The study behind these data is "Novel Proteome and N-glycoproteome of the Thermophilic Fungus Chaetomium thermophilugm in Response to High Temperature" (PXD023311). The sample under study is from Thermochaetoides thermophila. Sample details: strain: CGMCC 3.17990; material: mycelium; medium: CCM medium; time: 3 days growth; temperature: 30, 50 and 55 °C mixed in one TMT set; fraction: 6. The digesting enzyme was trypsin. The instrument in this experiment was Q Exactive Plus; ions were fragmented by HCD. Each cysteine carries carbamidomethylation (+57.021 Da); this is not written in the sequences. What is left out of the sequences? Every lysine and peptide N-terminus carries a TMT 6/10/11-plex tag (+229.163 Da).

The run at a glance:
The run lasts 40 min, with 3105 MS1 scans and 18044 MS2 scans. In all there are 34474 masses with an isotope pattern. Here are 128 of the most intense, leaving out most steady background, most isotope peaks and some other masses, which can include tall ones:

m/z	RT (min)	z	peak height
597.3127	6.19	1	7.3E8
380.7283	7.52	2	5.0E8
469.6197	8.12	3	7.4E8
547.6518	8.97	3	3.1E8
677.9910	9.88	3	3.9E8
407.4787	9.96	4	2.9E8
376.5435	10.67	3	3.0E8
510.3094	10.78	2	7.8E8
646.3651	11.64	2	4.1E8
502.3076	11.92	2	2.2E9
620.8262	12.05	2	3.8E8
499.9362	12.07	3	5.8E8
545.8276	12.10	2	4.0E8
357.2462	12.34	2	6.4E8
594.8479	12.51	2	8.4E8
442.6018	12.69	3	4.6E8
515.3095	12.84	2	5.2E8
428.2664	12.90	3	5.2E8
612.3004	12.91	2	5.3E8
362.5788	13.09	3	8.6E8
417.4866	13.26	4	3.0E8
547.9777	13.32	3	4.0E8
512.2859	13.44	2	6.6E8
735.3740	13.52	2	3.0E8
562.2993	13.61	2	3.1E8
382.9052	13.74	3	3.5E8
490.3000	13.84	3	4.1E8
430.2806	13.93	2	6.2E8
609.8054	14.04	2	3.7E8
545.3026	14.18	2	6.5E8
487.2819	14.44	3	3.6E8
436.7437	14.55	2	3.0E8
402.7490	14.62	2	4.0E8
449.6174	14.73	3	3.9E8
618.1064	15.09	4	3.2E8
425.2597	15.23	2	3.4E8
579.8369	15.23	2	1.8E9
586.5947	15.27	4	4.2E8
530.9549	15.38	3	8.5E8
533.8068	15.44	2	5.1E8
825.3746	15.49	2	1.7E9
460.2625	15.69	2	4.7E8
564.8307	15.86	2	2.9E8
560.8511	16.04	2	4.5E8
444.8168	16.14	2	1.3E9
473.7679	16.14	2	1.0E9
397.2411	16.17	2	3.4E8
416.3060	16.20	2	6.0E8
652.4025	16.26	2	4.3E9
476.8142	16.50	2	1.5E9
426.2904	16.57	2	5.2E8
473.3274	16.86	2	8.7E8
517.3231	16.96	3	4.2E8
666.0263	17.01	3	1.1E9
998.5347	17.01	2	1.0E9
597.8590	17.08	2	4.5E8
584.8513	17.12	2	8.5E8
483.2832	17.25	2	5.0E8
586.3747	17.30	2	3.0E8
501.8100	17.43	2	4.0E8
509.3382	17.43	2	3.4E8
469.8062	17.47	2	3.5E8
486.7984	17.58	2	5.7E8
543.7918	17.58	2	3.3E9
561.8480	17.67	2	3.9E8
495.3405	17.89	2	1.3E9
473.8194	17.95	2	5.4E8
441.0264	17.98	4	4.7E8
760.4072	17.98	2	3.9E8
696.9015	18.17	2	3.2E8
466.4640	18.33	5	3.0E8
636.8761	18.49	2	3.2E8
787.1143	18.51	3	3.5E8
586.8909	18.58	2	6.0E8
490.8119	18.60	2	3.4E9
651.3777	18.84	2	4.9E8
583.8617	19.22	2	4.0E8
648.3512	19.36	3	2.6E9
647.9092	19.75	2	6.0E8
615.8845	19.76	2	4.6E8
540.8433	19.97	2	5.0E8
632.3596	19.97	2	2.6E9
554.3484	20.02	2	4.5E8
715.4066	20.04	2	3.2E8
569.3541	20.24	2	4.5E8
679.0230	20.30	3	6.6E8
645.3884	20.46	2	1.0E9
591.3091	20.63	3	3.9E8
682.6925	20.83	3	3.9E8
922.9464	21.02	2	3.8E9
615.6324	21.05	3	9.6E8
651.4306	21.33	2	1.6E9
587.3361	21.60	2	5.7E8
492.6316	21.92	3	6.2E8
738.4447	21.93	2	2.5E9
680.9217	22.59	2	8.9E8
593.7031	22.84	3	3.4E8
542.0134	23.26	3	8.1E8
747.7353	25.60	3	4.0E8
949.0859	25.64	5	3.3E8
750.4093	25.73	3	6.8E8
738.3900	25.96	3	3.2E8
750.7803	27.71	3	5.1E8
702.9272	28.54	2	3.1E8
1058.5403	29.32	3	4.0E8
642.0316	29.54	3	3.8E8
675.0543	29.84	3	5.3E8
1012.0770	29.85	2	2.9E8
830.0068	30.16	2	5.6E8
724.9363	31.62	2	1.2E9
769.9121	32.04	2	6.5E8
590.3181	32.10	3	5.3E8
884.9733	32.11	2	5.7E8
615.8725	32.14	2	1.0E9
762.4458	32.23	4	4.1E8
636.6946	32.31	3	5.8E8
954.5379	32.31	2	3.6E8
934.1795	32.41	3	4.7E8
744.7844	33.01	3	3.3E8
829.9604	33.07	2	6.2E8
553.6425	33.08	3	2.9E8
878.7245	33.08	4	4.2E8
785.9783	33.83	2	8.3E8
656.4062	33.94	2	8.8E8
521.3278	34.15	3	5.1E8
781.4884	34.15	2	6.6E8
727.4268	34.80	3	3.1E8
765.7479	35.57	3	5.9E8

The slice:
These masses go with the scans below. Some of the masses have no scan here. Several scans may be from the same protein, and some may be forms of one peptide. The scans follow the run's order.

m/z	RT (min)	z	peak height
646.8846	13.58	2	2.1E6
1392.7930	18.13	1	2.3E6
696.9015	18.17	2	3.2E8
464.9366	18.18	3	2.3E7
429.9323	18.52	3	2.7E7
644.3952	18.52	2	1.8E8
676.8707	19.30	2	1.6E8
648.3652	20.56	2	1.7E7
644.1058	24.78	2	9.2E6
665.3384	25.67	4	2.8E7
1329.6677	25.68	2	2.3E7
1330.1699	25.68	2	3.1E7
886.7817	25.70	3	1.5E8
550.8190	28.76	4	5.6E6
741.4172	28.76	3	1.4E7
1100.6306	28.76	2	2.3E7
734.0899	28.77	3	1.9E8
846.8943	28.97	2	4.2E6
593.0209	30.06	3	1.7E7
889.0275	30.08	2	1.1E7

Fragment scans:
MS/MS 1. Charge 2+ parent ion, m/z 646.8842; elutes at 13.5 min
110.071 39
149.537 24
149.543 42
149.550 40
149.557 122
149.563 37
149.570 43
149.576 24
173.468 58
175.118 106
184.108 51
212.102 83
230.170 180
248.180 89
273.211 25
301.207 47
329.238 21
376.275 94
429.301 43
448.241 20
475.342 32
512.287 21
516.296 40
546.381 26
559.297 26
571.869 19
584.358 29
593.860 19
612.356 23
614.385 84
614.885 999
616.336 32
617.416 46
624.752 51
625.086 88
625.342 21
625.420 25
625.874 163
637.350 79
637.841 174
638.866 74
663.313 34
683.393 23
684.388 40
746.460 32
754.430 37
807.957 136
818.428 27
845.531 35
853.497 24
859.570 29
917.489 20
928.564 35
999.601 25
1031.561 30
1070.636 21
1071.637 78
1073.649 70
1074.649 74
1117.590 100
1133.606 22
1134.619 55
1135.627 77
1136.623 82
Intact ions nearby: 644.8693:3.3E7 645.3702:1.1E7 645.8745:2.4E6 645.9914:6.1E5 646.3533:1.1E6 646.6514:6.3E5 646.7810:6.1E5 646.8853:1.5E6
Labelled peaks: 230.170 intact tag, 273.211 a1, 301.207 b1, 376.275 y1, 448.241 b2, 475.342 y2, 546.381 y3, 612.356 b4-CH4SO, 614.885 parent-CH4SO++, 617.416 y4, 683.393 b5-CH4SO, 746.460 y5, 754.430 b6-CH4SO, 818.428 b6, 845.531 y6, 853.497 b7-CH4SO, 917.489 b7, 928.564 y7-CH4SO
Possible sequences:
1. AM[Oxidation]VEAAVK [90%]
Source protein: Putative transcription factor (CTHT_0036900, G0S7M9, Chaetomium thermophilum)

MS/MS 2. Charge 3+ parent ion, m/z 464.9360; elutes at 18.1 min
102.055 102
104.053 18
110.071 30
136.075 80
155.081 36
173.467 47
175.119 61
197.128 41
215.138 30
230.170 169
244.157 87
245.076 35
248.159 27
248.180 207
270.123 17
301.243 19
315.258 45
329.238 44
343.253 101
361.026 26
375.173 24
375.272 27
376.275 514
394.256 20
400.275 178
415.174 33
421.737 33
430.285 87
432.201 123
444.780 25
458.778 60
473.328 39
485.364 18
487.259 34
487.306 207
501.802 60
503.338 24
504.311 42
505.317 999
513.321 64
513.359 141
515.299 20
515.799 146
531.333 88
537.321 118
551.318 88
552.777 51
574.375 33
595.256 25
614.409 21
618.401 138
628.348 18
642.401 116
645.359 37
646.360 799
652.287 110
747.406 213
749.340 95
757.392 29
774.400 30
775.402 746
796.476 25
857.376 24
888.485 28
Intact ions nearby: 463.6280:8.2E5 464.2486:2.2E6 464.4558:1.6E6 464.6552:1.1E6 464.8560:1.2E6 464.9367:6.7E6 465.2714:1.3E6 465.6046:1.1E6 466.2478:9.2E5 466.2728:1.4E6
Labelled peaks: 102.055 Imm-E, 230.170 intact tag, 244.157 y2-H2O++, 245.076 int(DE), 315.258 a1, 343.253 b1, 376.275 y1, 430.285 b2, 487.306 y2-H2O, 503.338 a3, 505.317 y2, 513.321 b3-H2O, 531.333 b3, 618.401 y3, 628.348 b4-H2O, 646.360 b4, 747.406 a5, 757.392 b5-H2O, 775.402 b5, 888.485 b6
Possible sequences:
1. LSTDEIEK [99%]
Source protein: Ribosome-associated molecular chaperone SSB1 (SSB1, G0SCU5, Chaetomium thermophilum)
Further peaks fit a co-eluting peptide: VALEPGYPCR (3+), giving 175.119 y1, 400.275 b2, 432.201 y3, 513.359 b3, 642.401 b4, 652.287 y5, 749.340 y6, 796.476 b6

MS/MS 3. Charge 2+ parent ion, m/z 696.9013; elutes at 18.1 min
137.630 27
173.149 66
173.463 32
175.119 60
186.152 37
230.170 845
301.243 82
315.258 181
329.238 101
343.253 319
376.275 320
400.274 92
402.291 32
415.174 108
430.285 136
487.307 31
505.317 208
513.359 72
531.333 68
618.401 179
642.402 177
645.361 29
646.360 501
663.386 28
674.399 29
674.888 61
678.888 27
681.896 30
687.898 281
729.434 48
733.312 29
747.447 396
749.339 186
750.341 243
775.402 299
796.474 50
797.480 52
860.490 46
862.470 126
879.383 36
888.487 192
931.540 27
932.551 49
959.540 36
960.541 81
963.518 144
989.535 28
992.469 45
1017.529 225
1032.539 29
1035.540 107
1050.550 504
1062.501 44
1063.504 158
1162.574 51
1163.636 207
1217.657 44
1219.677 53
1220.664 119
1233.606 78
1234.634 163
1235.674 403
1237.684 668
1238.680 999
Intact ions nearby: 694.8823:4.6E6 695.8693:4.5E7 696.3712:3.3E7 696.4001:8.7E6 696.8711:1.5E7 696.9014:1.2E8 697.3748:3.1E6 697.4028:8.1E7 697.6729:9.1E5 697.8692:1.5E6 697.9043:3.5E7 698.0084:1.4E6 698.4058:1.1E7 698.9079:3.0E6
The same neutral mass as scan 2, at another charge and at about the same time. The peaks in common include scan 2's b2, b3, b4, b5, b6, y1, y2 and y3.
Labelled peaks: 230.170 intact tag, 315.258 a1, 343.253 b1, 376.275 y1, 402.291 a2, 430.285 b2, 487.307 y2-H2O, 505.317 y2, 531.333 b3, 618.401 y3, 646.360 b4, 687.898 parent-H2O++, 729.434 y4-H2O, 747.447 y4, 775.402 b5, 860.490 a6, 862.470 y5, 888.487 b6, 963.518 y6, 989.535 a7, 1017.529 b7, 1032.539 y7-H2O, 1050.550 y7
Possible sequences:
1. LSTDEIEK [99%]
Source protein: Ribosome-associated molecular chaperone SSB1 (SSB1, G0SCU5, Chaetomium thermophilum)
Further peaks fit a co-eluting peptide: VALEPGYPCR (2+), giving 175.119 y1, 400.274 b2, 513.359 b3, 642.402 b4, 749.339 y6, 796.474 b6, 959.540 b7, 1062.501 y9

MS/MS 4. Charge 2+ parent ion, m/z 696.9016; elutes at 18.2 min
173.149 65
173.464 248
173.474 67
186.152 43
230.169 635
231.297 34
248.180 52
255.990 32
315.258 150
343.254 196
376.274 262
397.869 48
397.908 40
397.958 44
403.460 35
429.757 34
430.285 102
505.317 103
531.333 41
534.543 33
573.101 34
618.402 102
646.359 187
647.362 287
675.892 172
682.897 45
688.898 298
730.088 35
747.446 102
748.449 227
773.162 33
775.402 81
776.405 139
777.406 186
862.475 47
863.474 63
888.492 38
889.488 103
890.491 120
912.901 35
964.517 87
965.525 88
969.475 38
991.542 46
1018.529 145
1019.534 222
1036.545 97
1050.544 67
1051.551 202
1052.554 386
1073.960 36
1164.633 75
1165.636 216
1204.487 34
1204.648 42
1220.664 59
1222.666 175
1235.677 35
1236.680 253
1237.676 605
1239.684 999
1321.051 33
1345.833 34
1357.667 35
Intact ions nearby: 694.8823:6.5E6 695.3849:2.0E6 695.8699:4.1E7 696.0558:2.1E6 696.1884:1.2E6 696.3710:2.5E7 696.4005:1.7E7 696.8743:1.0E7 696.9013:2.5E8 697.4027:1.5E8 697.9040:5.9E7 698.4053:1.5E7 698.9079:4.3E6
Same precursor as scan 3 and at about the same time. The peaks in common include scan 3's b5, b6, y1, y2, y3, y4, y5 and y7.
Labelled peaks: 230.169 intact tag, 315.258 a1, 343.254 b1, 376.274 y1, 430.285 b2, 505.317 y2, 531.333 b3, 618.402 y3, 646.359 b4, 747.446 y4, 775.402 b5, 862.475 y5, 888.492 b6, 1050.544 y7
Possible sequences:
1. LSTDEIEK [99%]
Source protein: Ribosome-associated molecular chaperone SSB1 (SSB1, G0SCU5, Chaetomium thermophilum)

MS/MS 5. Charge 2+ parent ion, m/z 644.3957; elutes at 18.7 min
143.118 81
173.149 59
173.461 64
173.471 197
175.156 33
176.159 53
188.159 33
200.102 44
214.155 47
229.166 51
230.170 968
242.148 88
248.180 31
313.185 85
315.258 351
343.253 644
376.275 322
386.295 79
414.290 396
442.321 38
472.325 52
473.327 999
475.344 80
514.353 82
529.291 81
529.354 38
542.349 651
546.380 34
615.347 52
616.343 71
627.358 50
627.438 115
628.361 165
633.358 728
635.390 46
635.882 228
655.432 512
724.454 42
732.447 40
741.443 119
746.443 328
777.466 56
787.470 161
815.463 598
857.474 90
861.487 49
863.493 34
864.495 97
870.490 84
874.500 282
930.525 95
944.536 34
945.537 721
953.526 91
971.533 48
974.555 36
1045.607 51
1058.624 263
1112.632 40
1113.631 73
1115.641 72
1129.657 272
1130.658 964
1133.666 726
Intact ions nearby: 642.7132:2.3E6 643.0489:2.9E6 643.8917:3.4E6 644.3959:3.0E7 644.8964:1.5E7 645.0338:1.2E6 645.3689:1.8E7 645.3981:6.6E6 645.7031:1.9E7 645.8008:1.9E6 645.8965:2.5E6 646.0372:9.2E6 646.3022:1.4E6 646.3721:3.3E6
Labelled peaks: 200.102 int(AQ), 214.155 int(QI-CO), 230.170 intact tag, 242.148 int(QI), 313.185 int(AQI), 315.258 a1, 343.253 b1, 376.275 y1, 386.295 a2, 414.290 b2, 473.327 y2, 514.353 a3, 542.349 b3, 615.347 y3-H2O, 627.438 a4, 633.358 y3, 635.390 parent-H2O++, 635.882 parent-NH3++, 655.432 b4, 746.443 y4, 787.470 a5, 815.463 b5, 857.474 y5-NH3, 874.500 y5, 945.537 y6
Possible sequences:
1. LAQICPK [99%]
Source protein: 3-hydroxybutyryl-CoA dehydrogenase-like protein (CTHT_0029120, G0S824, Chaetomium thermophilum)

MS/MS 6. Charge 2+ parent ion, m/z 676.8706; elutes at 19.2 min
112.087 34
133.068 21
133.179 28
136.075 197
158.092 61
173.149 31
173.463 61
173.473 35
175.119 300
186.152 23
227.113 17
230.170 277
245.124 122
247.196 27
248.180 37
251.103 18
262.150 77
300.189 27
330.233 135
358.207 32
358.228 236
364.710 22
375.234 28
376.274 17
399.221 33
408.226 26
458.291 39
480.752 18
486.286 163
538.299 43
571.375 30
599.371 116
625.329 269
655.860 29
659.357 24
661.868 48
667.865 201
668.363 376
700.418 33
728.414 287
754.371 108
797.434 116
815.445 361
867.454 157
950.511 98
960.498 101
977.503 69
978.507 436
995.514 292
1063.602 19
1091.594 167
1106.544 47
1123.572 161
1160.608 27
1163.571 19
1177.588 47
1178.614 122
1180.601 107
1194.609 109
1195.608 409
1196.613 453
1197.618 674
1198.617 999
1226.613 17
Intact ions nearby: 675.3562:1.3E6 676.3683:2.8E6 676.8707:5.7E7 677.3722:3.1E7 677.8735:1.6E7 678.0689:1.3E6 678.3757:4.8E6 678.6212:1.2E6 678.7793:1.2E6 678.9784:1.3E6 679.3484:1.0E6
Labelled peaks: 112.087 Imm-R-NH3, 136.075 Imm-Y, 158.092 y1-NH3, 175.119 y1, 230.170 intact tag, 245.124 y2-NH3, 251.103 int(SY), 262.150 y2, 330.233 a1, 358.207 y3-NH3, 358.228 b1, 375.234 y3, 458.291 a2, 486.286 b2, 538.299 y4, 571.375 a3, 599.371 b3, 625.329 y5, 667.865 parent-H2O++, 668.363 parent-NH3++, 700.418 a4, 728.414 b4, 754.371 y6, 797.434 b5-H2O, 815.445 b5, 867.454 y7, 950.511 a6, 960.498 b6-H2O, 977.503 y8-H2O, 978.507 b6, 995.514 y8, 1063.602 a7, 1091.594 b7, 1160.608 b8-H2O, 1178.614 b8
Possible sequences:
1. QQLESYISR [99%]
Source protein: Ribosome-associated molecular chaperone SSB1 (SSB1, G0SCU5, Chaetomium thermophilum)

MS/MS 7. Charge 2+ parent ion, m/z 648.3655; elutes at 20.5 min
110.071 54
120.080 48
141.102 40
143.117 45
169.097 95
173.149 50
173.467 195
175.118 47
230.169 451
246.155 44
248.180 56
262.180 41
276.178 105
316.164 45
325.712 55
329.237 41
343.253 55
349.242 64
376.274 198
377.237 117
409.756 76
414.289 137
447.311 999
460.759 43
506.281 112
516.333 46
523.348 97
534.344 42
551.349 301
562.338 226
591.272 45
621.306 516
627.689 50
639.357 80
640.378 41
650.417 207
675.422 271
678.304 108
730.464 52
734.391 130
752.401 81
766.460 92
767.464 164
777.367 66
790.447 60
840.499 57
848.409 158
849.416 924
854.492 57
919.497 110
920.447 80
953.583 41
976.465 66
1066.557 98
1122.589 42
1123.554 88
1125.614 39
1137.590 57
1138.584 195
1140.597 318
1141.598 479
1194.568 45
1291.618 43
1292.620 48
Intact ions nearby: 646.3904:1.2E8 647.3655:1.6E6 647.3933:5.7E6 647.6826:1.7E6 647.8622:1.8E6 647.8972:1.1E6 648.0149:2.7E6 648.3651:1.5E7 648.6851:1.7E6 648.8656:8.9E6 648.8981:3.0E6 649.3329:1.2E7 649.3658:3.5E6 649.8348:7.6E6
Labelled peaks: 120.080 Imm-F, 230.169 intact tag, 349.242 a1, 376.274 y1, 377.237 b1, 447.311 y2, 506.281 b2, 562.338 y3, 621.306 b3, 639.357 parent-H2O++, 675.422 y4, 734.391 b4, 790.447 y5, 849.416 b5, 919.497 y6, 920.447 b6
Possible sequences:
1. FEDLN[Deamidated]AK [99%]
Source protein: Ribosome-associated molecular chaperone SSB1 (SSB1, G0SCU5, Chaetomium thermophilum)

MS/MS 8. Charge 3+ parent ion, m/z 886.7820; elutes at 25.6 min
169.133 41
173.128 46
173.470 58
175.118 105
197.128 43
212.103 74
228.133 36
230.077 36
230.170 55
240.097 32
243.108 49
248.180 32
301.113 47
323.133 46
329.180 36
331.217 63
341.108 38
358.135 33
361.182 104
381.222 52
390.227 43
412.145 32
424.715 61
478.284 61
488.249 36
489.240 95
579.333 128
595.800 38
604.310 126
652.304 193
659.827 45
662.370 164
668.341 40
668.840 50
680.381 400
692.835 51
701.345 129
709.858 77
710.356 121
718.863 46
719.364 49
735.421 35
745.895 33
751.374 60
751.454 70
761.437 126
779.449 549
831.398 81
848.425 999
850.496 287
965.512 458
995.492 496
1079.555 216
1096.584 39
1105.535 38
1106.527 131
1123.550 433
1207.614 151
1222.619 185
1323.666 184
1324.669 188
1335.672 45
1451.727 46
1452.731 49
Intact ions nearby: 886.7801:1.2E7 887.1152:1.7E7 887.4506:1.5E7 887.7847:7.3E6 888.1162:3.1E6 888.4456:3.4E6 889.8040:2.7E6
Labelled peaks: 169.133 int(PV-CO), 175.118 y1, 197.128 int(PV), 228.133 int(VQ), 230.077 int(DN), 230.170 intact tag, 243.108 int(NQ), 301.113 int(ADN), 329.180 int(QTV), 331.217 b1, 358.135 int(DNQ), 361.182 y3, 424.715 y7++, 478.284 b2, 488.249 int(PVYQ), 489.240 y4, 579.333 b3, 652.304 y5, 662.370 b4-H2O, 680.381 b4, 751.374 y6, 751.454 a5, 761.437 b5-H2O, 779.449 b5, 831.398 y7-NH3, 848.425 y7, 965.512 b7, 995.492 y8, 1079.555 b8, 1105.535 y9-H2O, 1106.527 y9-NH3, 1123.550 y9, 1207.614 b9, 1222.619 y10, 1323.666 y11, 1324.669 y11 iso1, 1335.672 b10, 1451.727 y12, 1452.731 y12 iso1
Possible sequences:
1. TFTTVADNQQTVQFPVYQGER [99%]
Source protein: Ribosome-associated molecular chaperone SSB1 (SSB1, G0SCU5, Chaetomium thermophilum)

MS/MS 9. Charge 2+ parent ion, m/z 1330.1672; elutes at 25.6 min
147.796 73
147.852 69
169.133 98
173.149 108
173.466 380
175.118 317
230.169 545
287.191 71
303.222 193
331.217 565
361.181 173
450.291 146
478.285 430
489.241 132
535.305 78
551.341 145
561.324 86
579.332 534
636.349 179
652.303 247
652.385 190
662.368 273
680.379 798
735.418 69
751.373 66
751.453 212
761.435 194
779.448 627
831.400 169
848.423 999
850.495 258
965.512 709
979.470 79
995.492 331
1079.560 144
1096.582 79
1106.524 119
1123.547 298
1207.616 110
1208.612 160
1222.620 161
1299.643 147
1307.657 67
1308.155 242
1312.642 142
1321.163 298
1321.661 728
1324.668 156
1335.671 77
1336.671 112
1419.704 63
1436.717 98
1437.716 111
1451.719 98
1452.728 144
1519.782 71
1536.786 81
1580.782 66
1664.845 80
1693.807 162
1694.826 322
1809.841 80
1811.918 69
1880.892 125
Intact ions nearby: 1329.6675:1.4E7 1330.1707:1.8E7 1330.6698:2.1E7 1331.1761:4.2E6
Labelled peaks: 175.118 y1, 230.169 intact tag, 303.222 a1, 331.217 b1, 361.181 y3, 450.291 a2, 478.285 b2, 489.241 y4, 551.341 a3, 561.324 b3-H2O, 579.332 b3, 652.303 y5, 652.385 a4, 662.368 b4-H2O, 680.379 b4, 751.373 y6, 751.453 a5, 761.435 b5-H2O, 779.448 b5, 831.400 y7-NH3, 848.423 y7, 850.495 b6, 965.512 b7, 995.492 y8, 1079.560 b8, 1106.524 y9-NH3, 1123.547 y9, 1208.612 b9, 1222.620 y10, 1321.163 parent-H2O++, 1321.661 parent-NH3++, 1336.671 b10, 1419.704 b11-H2O, 1437.716 b11, 1451.719 y12, 1452.728 y12 iso1, 1536.786 b12, 1580.782 y13, 1664.845 b13, 1694.826 y14, 1809.841 y15, 1811.918 b14, 1880.892 y16
Possible sequences:
1. TFTTVADNQ[Deamidated]QTVQFPVYQGER [45%]
2. TFTTVADNQQ[Deamidated]TVQFPVYQGER [35%]
The peaks do not settle the modification site.
Source protein: Ribosome-associated molecular chaperone SSB1 (SSB1, G0SCU5, Chaetomium thermophilum), if the peptide is right

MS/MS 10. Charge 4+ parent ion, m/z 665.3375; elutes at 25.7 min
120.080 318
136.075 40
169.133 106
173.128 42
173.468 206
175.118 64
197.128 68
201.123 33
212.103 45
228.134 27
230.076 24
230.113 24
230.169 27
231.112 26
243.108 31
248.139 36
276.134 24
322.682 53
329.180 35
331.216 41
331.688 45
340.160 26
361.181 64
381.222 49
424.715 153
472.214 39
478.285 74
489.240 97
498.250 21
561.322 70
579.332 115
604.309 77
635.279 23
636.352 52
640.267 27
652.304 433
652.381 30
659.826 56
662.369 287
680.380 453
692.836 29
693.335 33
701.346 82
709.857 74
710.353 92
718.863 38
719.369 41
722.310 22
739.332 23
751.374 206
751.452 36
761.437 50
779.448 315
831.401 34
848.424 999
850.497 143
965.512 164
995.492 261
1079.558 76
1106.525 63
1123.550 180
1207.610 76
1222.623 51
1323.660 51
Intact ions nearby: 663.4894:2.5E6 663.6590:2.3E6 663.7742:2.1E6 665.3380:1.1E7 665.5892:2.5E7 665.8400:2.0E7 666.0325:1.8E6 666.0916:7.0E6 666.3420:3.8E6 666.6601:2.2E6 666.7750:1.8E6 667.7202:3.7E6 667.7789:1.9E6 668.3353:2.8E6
The same neutral mass as scan 8, in a different charge state and at about the same time. Recurring here: that scan's y5, y6, y7, y7++, y8, y9, y10 and y11.
Labelled peaks: 120.080 Imm-F, 136.075 Imm-Y, 169.133 int(PV-CO), 173.128 int(TV-CO), 175.118 y1, 197.128 int(PV), 201.123 int(TV), 212.103 int(QT-H2O), 228.134 int(VQ), 230.076 int(DN), 230.113 int(QT), 230.169 intact tag, 243.108 int(NQ), 248.139 int(QF-CO), 276.134 int(QF), 329.180 int(QTV), 331.216 b1, 361.181 y3, 424.715 y7++, 472.214 y4-NH3, 478.285 b2, 489.240 y4, 498.250 y8++, 561.322 b3-H2O, 579.332 b3, 635.279 y5-NH3, 652.304 y5, 652.381 a4, 662.369 b4-H2O, 680.380 b4, 751.374 y6, 751.452 a5, 761.437 b5-H2O, 779.448 b5, 831.401 y7-NH3, 848.424 y7, 965.512 b7, 995.492 y8, 1079.558 b8, 1106.525 y9-NH3, 1123.550 y9, 1207.610 b9, 1222.623 y10, 1323.660 y11
Possible sequences:
1. TFTTVADNQQTVQFPVYQGER [99%]
Source protein: Ribosome-associated molecular chaperone SSB1 (SSB1, G0SCU5, Chaetomium thermophilum)

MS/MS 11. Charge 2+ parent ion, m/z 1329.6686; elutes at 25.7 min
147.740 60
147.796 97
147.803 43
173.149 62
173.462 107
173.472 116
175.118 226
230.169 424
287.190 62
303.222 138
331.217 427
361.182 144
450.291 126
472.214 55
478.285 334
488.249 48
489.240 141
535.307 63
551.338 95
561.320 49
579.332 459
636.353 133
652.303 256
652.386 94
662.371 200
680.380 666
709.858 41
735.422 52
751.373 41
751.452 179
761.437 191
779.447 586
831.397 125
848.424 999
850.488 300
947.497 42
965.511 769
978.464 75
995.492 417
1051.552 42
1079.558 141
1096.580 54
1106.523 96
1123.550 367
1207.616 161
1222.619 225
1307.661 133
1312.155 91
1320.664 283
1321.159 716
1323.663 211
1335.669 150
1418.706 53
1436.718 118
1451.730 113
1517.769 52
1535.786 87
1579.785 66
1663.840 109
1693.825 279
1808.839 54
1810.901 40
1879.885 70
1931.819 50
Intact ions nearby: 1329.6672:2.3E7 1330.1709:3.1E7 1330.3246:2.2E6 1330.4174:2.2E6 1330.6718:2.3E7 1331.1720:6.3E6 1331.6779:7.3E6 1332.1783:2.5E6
The same neutral mass as scan 8, in a different charge state and at about the same time. Recurring here: that scan's y5, y6, y7, y8, y9, y10, y11 and y12.
Labelled peaks: 175.118 y1, 230.169 intact tag, 303.222 a1, 331.217 b1, 361.182 y3, 450.291 a2, 472.214 y4-NH3, 478.285 b2, 488.249 int(PVYQ), 489.240 y4, 551.338 a3, 561.320 b3-H2O, 579.332 b3, 652.303 y5, 652.386 a4, 662.371 b4-H2O, 680.380 b4, 751.373 y6, 751.452 a5, 761.437 b5-H2O, 779.447 b5, 831.397 y7-NH3, 848.424 y7, 850.488 b6, 947.497 b7-H2O, 965.511 b7, 978.464 y8-NH3, 995.492 y8, 1051.552 a8, 1079.558 b8, 1106.523 y9-NH3, 1123.550 y9, 1207.616 b9, 1222.619 y10, 1320.664 parent-H2O++, 1321.159 parent-NH3++, 1323.663 y11, 1335.669 b10, 1418.706 b11-H2O, 1436.718 b11, 1451.730 y12, 1517.769 b12-H2O, 1535.786 b12, 1579.785 y13, 1663.840 b13, 1693.825 y14, 1808.839 y15, 1810.901 b14, 1879.885 y16
Possible sequences:
1. TFTTVADNQQTVQFPVYQGER [99%]
Source protein: Ribosome-associated molecular chaperone SSB1 (SSB1, G0SCU5, Chaetomium thermophilum)

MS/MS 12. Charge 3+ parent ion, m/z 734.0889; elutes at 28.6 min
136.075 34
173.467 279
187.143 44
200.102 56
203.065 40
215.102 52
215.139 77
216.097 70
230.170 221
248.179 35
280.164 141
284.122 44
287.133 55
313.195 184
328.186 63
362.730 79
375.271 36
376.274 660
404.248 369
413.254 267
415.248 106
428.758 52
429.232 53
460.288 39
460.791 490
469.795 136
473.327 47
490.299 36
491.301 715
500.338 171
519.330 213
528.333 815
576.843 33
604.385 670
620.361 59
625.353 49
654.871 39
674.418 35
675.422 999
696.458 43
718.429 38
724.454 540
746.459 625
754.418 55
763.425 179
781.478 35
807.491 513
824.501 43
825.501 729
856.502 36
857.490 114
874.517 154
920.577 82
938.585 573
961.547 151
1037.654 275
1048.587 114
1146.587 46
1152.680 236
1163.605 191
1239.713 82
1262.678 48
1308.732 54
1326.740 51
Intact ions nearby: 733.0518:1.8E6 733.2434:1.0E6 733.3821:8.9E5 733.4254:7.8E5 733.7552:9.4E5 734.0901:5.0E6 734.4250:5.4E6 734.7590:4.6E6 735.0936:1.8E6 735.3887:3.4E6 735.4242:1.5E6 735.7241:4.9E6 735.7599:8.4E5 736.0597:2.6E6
Labelled peaks: 187.143 int(TL-CO), 200.102 int(QA), 203.065 int(DS), 215.102 int(VD), 215.139 int(TL), 216.097 int(SQ), 230.170 intact tag, 287.133 int(SQA), 328.186 int(LVD), 376.274 y1, 415.248 b2, 428.758 y6-H2O++, 429.232 int(TLVD), 491.301 y2, 500.338 a3, 528.333 b3, 604.385 y3, 625.353 int(PVTLVD), 675.422 y4, 696.458 a5, 724.454 b5, 746.459 y5, 807.491 b6-H2O, 825.501 b6, 856.502 y6-H2O, 857.490 y6-NH3, 874.517 y6, 920.577 b7-H2O, 938.585 b7, 961.547 y7, 1037.654 b8, 1048.587 y8, 1146.587 y9-NH3, 1152.680 b9, 1163.605 y9, 1239.713 b10, 1262.678 y10, 1308.732 b11-H2O, 1326.740 b11
Possible sequences:
1. ANIPVTLVDSSQAALDK [99%]
Source protein: 3-hydroxybutyryl-CoA dehydrogenase-like protein (CTHT_0029120, G0S824, Chaetomium thermophilum)

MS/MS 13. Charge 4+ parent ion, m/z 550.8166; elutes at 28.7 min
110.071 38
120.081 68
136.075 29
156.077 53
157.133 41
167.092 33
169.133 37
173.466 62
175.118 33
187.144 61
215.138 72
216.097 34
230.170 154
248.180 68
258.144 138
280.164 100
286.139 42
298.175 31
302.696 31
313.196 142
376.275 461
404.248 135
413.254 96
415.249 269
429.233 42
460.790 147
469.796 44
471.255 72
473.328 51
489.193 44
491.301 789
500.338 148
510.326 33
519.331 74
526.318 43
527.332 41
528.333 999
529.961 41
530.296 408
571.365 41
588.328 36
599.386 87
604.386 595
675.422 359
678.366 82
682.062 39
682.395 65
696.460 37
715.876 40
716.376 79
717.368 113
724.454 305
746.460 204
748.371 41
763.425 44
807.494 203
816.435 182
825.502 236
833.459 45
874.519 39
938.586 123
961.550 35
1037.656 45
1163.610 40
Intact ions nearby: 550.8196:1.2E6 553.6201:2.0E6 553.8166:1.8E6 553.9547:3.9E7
The same neutral mass as scan 12, at another charge and at about the same time. Recurring here: scan 12's y1, y2, y3, y4, y5, y6, y7 and y9.
Labelled peaks: 187.144 int(TL-CO), 215.138 int(TL), 216.097 int(SQ), 230.170 intact tag, 280.164 int(PVT-H2O), 298.175 int(PVT), 302.696 y3++, 376.275 y1, 415.249 b2, 429.233 int(TLVD), 491.301 y2, 500.338 a3, 510.326 b3-H2O, 528.333 b3, 604.386 y3, 675.422 y4, 696.460 a5, 724.454 b5, 746.460 y5, 807.494 b6-H2O, 825.502 b6, 874.519 y6, 938.586 b7, 961.550 y7, 1037.656 b8, 1163.610 y9
Possible sequences:
1. ANIPVTLVDSSQAALDK [99%]
Source protein: 3-hydroxybutyryl-CoA dehydrogenase-like protein (CTHT_0029120, G0S824, Chaetomium thermophilum)

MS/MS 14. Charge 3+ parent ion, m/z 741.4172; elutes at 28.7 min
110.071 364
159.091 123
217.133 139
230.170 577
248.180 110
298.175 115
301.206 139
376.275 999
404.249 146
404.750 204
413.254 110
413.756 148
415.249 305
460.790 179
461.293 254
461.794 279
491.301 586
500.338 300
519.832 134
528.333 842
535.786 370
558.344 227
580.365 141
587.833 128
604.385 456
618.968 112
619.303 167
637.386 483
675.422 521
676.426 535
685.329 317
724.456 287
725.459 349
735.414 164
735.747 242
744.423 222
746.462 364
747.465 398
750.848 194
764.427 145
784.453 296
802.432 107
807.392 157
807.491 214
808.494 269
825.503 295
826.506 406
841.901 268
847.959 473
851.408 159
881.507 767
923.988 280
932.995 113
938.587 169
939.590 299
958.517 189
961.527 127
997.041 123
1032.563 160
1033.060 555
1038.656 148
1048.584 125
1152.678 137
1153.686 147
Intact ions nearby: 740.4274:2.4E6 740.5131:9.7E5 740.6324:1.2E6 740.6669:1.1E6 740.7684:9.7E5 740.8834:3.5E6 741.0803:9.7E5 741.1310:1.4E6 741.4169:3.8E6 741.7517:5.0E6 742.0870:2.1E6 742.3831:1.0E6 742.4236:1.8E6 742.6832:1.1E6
Relative to scan 12, this peptide measures about 21.98 Da heavier. Recurring here: scan 12's b6, b7, y1, y2, y3, y4, y5 and y8.
Labelled peaks: 230.170 intact tag, 298.175 int(PVT), 301.206 b1, 376.275 y1, 415.249 b2, 491.301 y2, 500.338 a3, 528.333 b3, 604.385 y3, 675.422 y4, 724.456 b5, 735.414 parent-H2O+++, 735.747 parent-NH3+++, 746.462 y5, 807.491 b6-H2O, 825.503 b6, 847.959 y14++, 938.587 b7, 961.527 y16++, 1048.584 y8
Possible sequences:
1. ANIPVTLVDSSQAALDK + a sodium ion in place of a proton (+21.982 Da) (site open) [90%]
Source protein: 3-hydroxybutyryl-CoA dehydrogenase-like protein (CTHT_0029120, G0S824, Chaetomium thermophilum)

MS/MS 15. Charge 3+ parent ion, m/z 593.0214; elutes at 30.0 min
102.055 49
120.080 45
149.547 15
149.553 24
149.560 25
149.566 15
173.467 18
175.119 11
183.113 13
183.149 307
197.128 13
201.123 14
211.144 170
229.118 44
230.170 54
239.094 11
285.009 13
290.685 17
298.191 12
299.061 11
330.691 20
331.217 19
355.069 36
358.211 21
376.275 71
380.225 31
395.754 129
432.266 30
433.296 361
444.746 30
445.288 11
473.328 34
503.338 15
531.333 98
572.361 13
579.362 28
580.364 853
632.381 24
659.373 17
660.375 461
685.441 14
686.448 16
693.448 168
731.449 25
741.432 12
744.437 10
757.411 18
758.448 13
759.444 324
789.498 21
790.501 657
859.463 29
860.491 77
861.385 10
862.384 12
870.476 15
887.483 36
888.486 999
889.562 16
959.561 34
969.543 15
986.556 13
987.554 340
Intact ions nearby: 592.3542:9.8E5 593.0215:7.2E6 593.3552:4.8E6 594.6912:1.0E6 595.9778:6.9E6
Labelled peaks: 102.055 Imm-E, 120.080 Imm-F, 183.113 int(TV-H2O), 183.149 int(PI-CO), 197.128 int(VP), 201.123 int(TV), 211.144 int(PI), 229.118 int(VE), 230.170 intact tag, 290.685 y3++, 331.217 b1, 358.211 int(PIF), 376.275 y1, 395.754 y5++, 432.266 b2, 433.296 y2, 445.288 y6++, 503.338 a3, 531.333 b3, 580.364 y3, 632.381 a4, 660.375 b4, 693.448 y4, 731.449 a5, 741.432 b5-H2O, 759.444 b5, 790.501 y5, 860.491 a6, 870.476 b6-H2O, 888.486 b6, 889.562 y6, 959.561 a7, 969.543 b7-H2O, 987.554 b7
Possible sequences:
1. TTVEVEVPIFGK [99%]
Source protein: Putative transcription factor (CTHT_0036900, G0S7M9, Chaetomium thermophilum)

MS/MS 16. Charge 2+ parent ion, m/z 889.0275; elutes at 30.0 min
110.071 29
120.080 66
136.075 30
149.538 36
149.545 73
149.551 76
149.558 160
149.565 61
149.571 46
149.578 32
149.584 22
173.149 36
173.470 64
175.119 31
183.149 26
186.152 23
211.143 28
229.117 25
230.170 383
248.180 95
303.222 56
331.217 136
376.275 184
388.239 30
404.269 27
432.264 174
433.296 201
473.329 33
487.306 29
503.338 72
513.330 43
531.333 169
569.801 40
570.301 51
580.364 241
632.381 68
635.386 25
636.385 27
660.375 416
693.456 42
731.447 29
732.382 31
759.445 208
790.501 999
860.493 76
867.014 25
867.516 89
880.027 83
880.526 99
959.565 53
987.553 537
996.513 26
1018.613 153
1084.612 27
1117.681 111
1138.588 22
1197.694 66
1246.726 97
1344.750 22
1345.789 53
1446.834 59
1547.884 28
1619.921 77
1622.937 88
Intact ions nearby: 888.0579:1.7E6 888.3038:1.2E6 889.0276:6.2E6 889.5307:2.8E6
Same neutral mass as scan 15, in a different charge state and at about the same time. Recurring here: that scan's b3, b4, b5, b7, y1, y2, y3 and y5.
Labelled peaks: 120.080 Imm-F, 183.149 int(PI-CO), 211.143 int(PI), 229.117 int(VE), 230.170 intact tag, 303.222 a1, 331.217 b1, 376.275 y1, 404.269 a2, 432.264 b2, 433.296 y2, 503.338 a3, 531.333 b3, 580.364 y3, 632.381 a4, 660.375 b4, 731.447 a5, 759.445 b5, 790.501 y5, 880.027 parent-H2O++, 880.526 parent-H2O++ iso1, 959.565 a7, 987.553 b7, 1018.613 y7, 1084.612 b8, 1117.681 y8, 1197.694 b9, 1246.726 y9, 1344.750 b10, 1345.789 y10, 1446.834 y11
Possible sequences:
1. TTVEVEVPIFGK [99%]
Source protein: Putative transcription factor (CTHT_0036900, G0S7M9, Chaetomium thermophilum)

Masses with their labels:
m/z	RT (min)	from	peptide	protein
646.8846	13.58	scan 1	AM[Oxidation]VEAAVK	Putative transcription factor (G0S7M9)
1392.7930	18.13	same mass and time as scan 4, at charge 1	LSTDEIEK	SSB1
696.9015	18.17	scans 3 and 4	LSTDEIEK	SSB1
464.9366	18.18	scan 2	LSTDEIEK	SSB1
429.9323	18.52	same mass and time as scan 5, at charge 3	LAQICPK	3-hydroxybutyryl-CoA dehydrogenase-like protein (G0S824)
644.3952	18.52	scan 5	LAQICPK	3-hydroxybutyryl-CoA dehydrogenase-like protein (G0S824)
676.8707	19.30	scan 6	QQLESYISR	SSB1
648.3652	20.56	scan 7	FEDLN[Deamidated]AK	SSB1
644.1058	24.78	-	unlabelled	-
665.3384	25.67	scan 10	TFTTVADNQQTVQFPVYQGER	SSB1
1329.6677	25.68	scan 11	TFTTVADNQQTVQFPVYQGER	SSB1
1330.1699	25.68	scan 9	TFTTVADNQ[Deamidated]QTVQFPVYQGER (only a guess)	SSB1, if the peptide is right
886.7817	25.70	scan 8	TFTTVADNQQTVQFPVYQGER	SSB1
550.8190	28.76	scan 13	ANIPVTLVDSSQAALDK	3-hydroxybutyryl-CoA dehydrogenase-like protein (G0S824)
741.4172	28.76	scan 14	ANIPVTLVDSSQAALDK + a sodium ion in place of a proton (+21.982 Da) (site open)	3-hydroxybutyryl-CoA dehydrogenase-like protein (G0S824)
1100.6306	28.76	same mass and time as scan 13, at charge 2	ANIPVTLVDSSQAALDK	3-hydroxybutyryl-CoA dehydrogenase-like protein (G0S824)
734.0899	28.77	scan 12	ANIPVTLVDSSQAALDK	3-hydroxybutyryl-CoA dehydrogenase-like protein (G0S824)
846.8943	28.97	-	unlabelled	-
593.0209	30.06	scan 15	TTVEVEVPIFGK	Putative transcription factor (G0S7M9)
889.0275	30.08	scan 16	TTVEVEVPIFGK	Putative transcription factor (G0S7M9)

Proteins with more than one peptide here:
- Scans 1, 15 and 16: 2 peptides of Putative transcription factor (CTHT_0036900, G0S7M9, Chaetomium thermophilum). These scans cover residues 313-324 and 340-347 of its 438 residues.
- Scans 2, 3, 4, 6, 7, 8, 10 and 11: 4 peptides of Ribosome-associated molecular chaperone SSB1 (SSB1, G0SCU5, Chaetomium thermophilum). These scans cover residues 306-312, 432-452, 515-522 and 545-553 of its 614 residues. Scan 9 may belong here too.
- Scans 5, 12, 13 and 14: 2 peptides of 3-hydroxybutyryl-CoA dehydrogenase-like protein (CTHT_0029120, G0S824, Chaetomium thermophilum). These scans cover residues 52-68 and 131-137 of its 318 residues.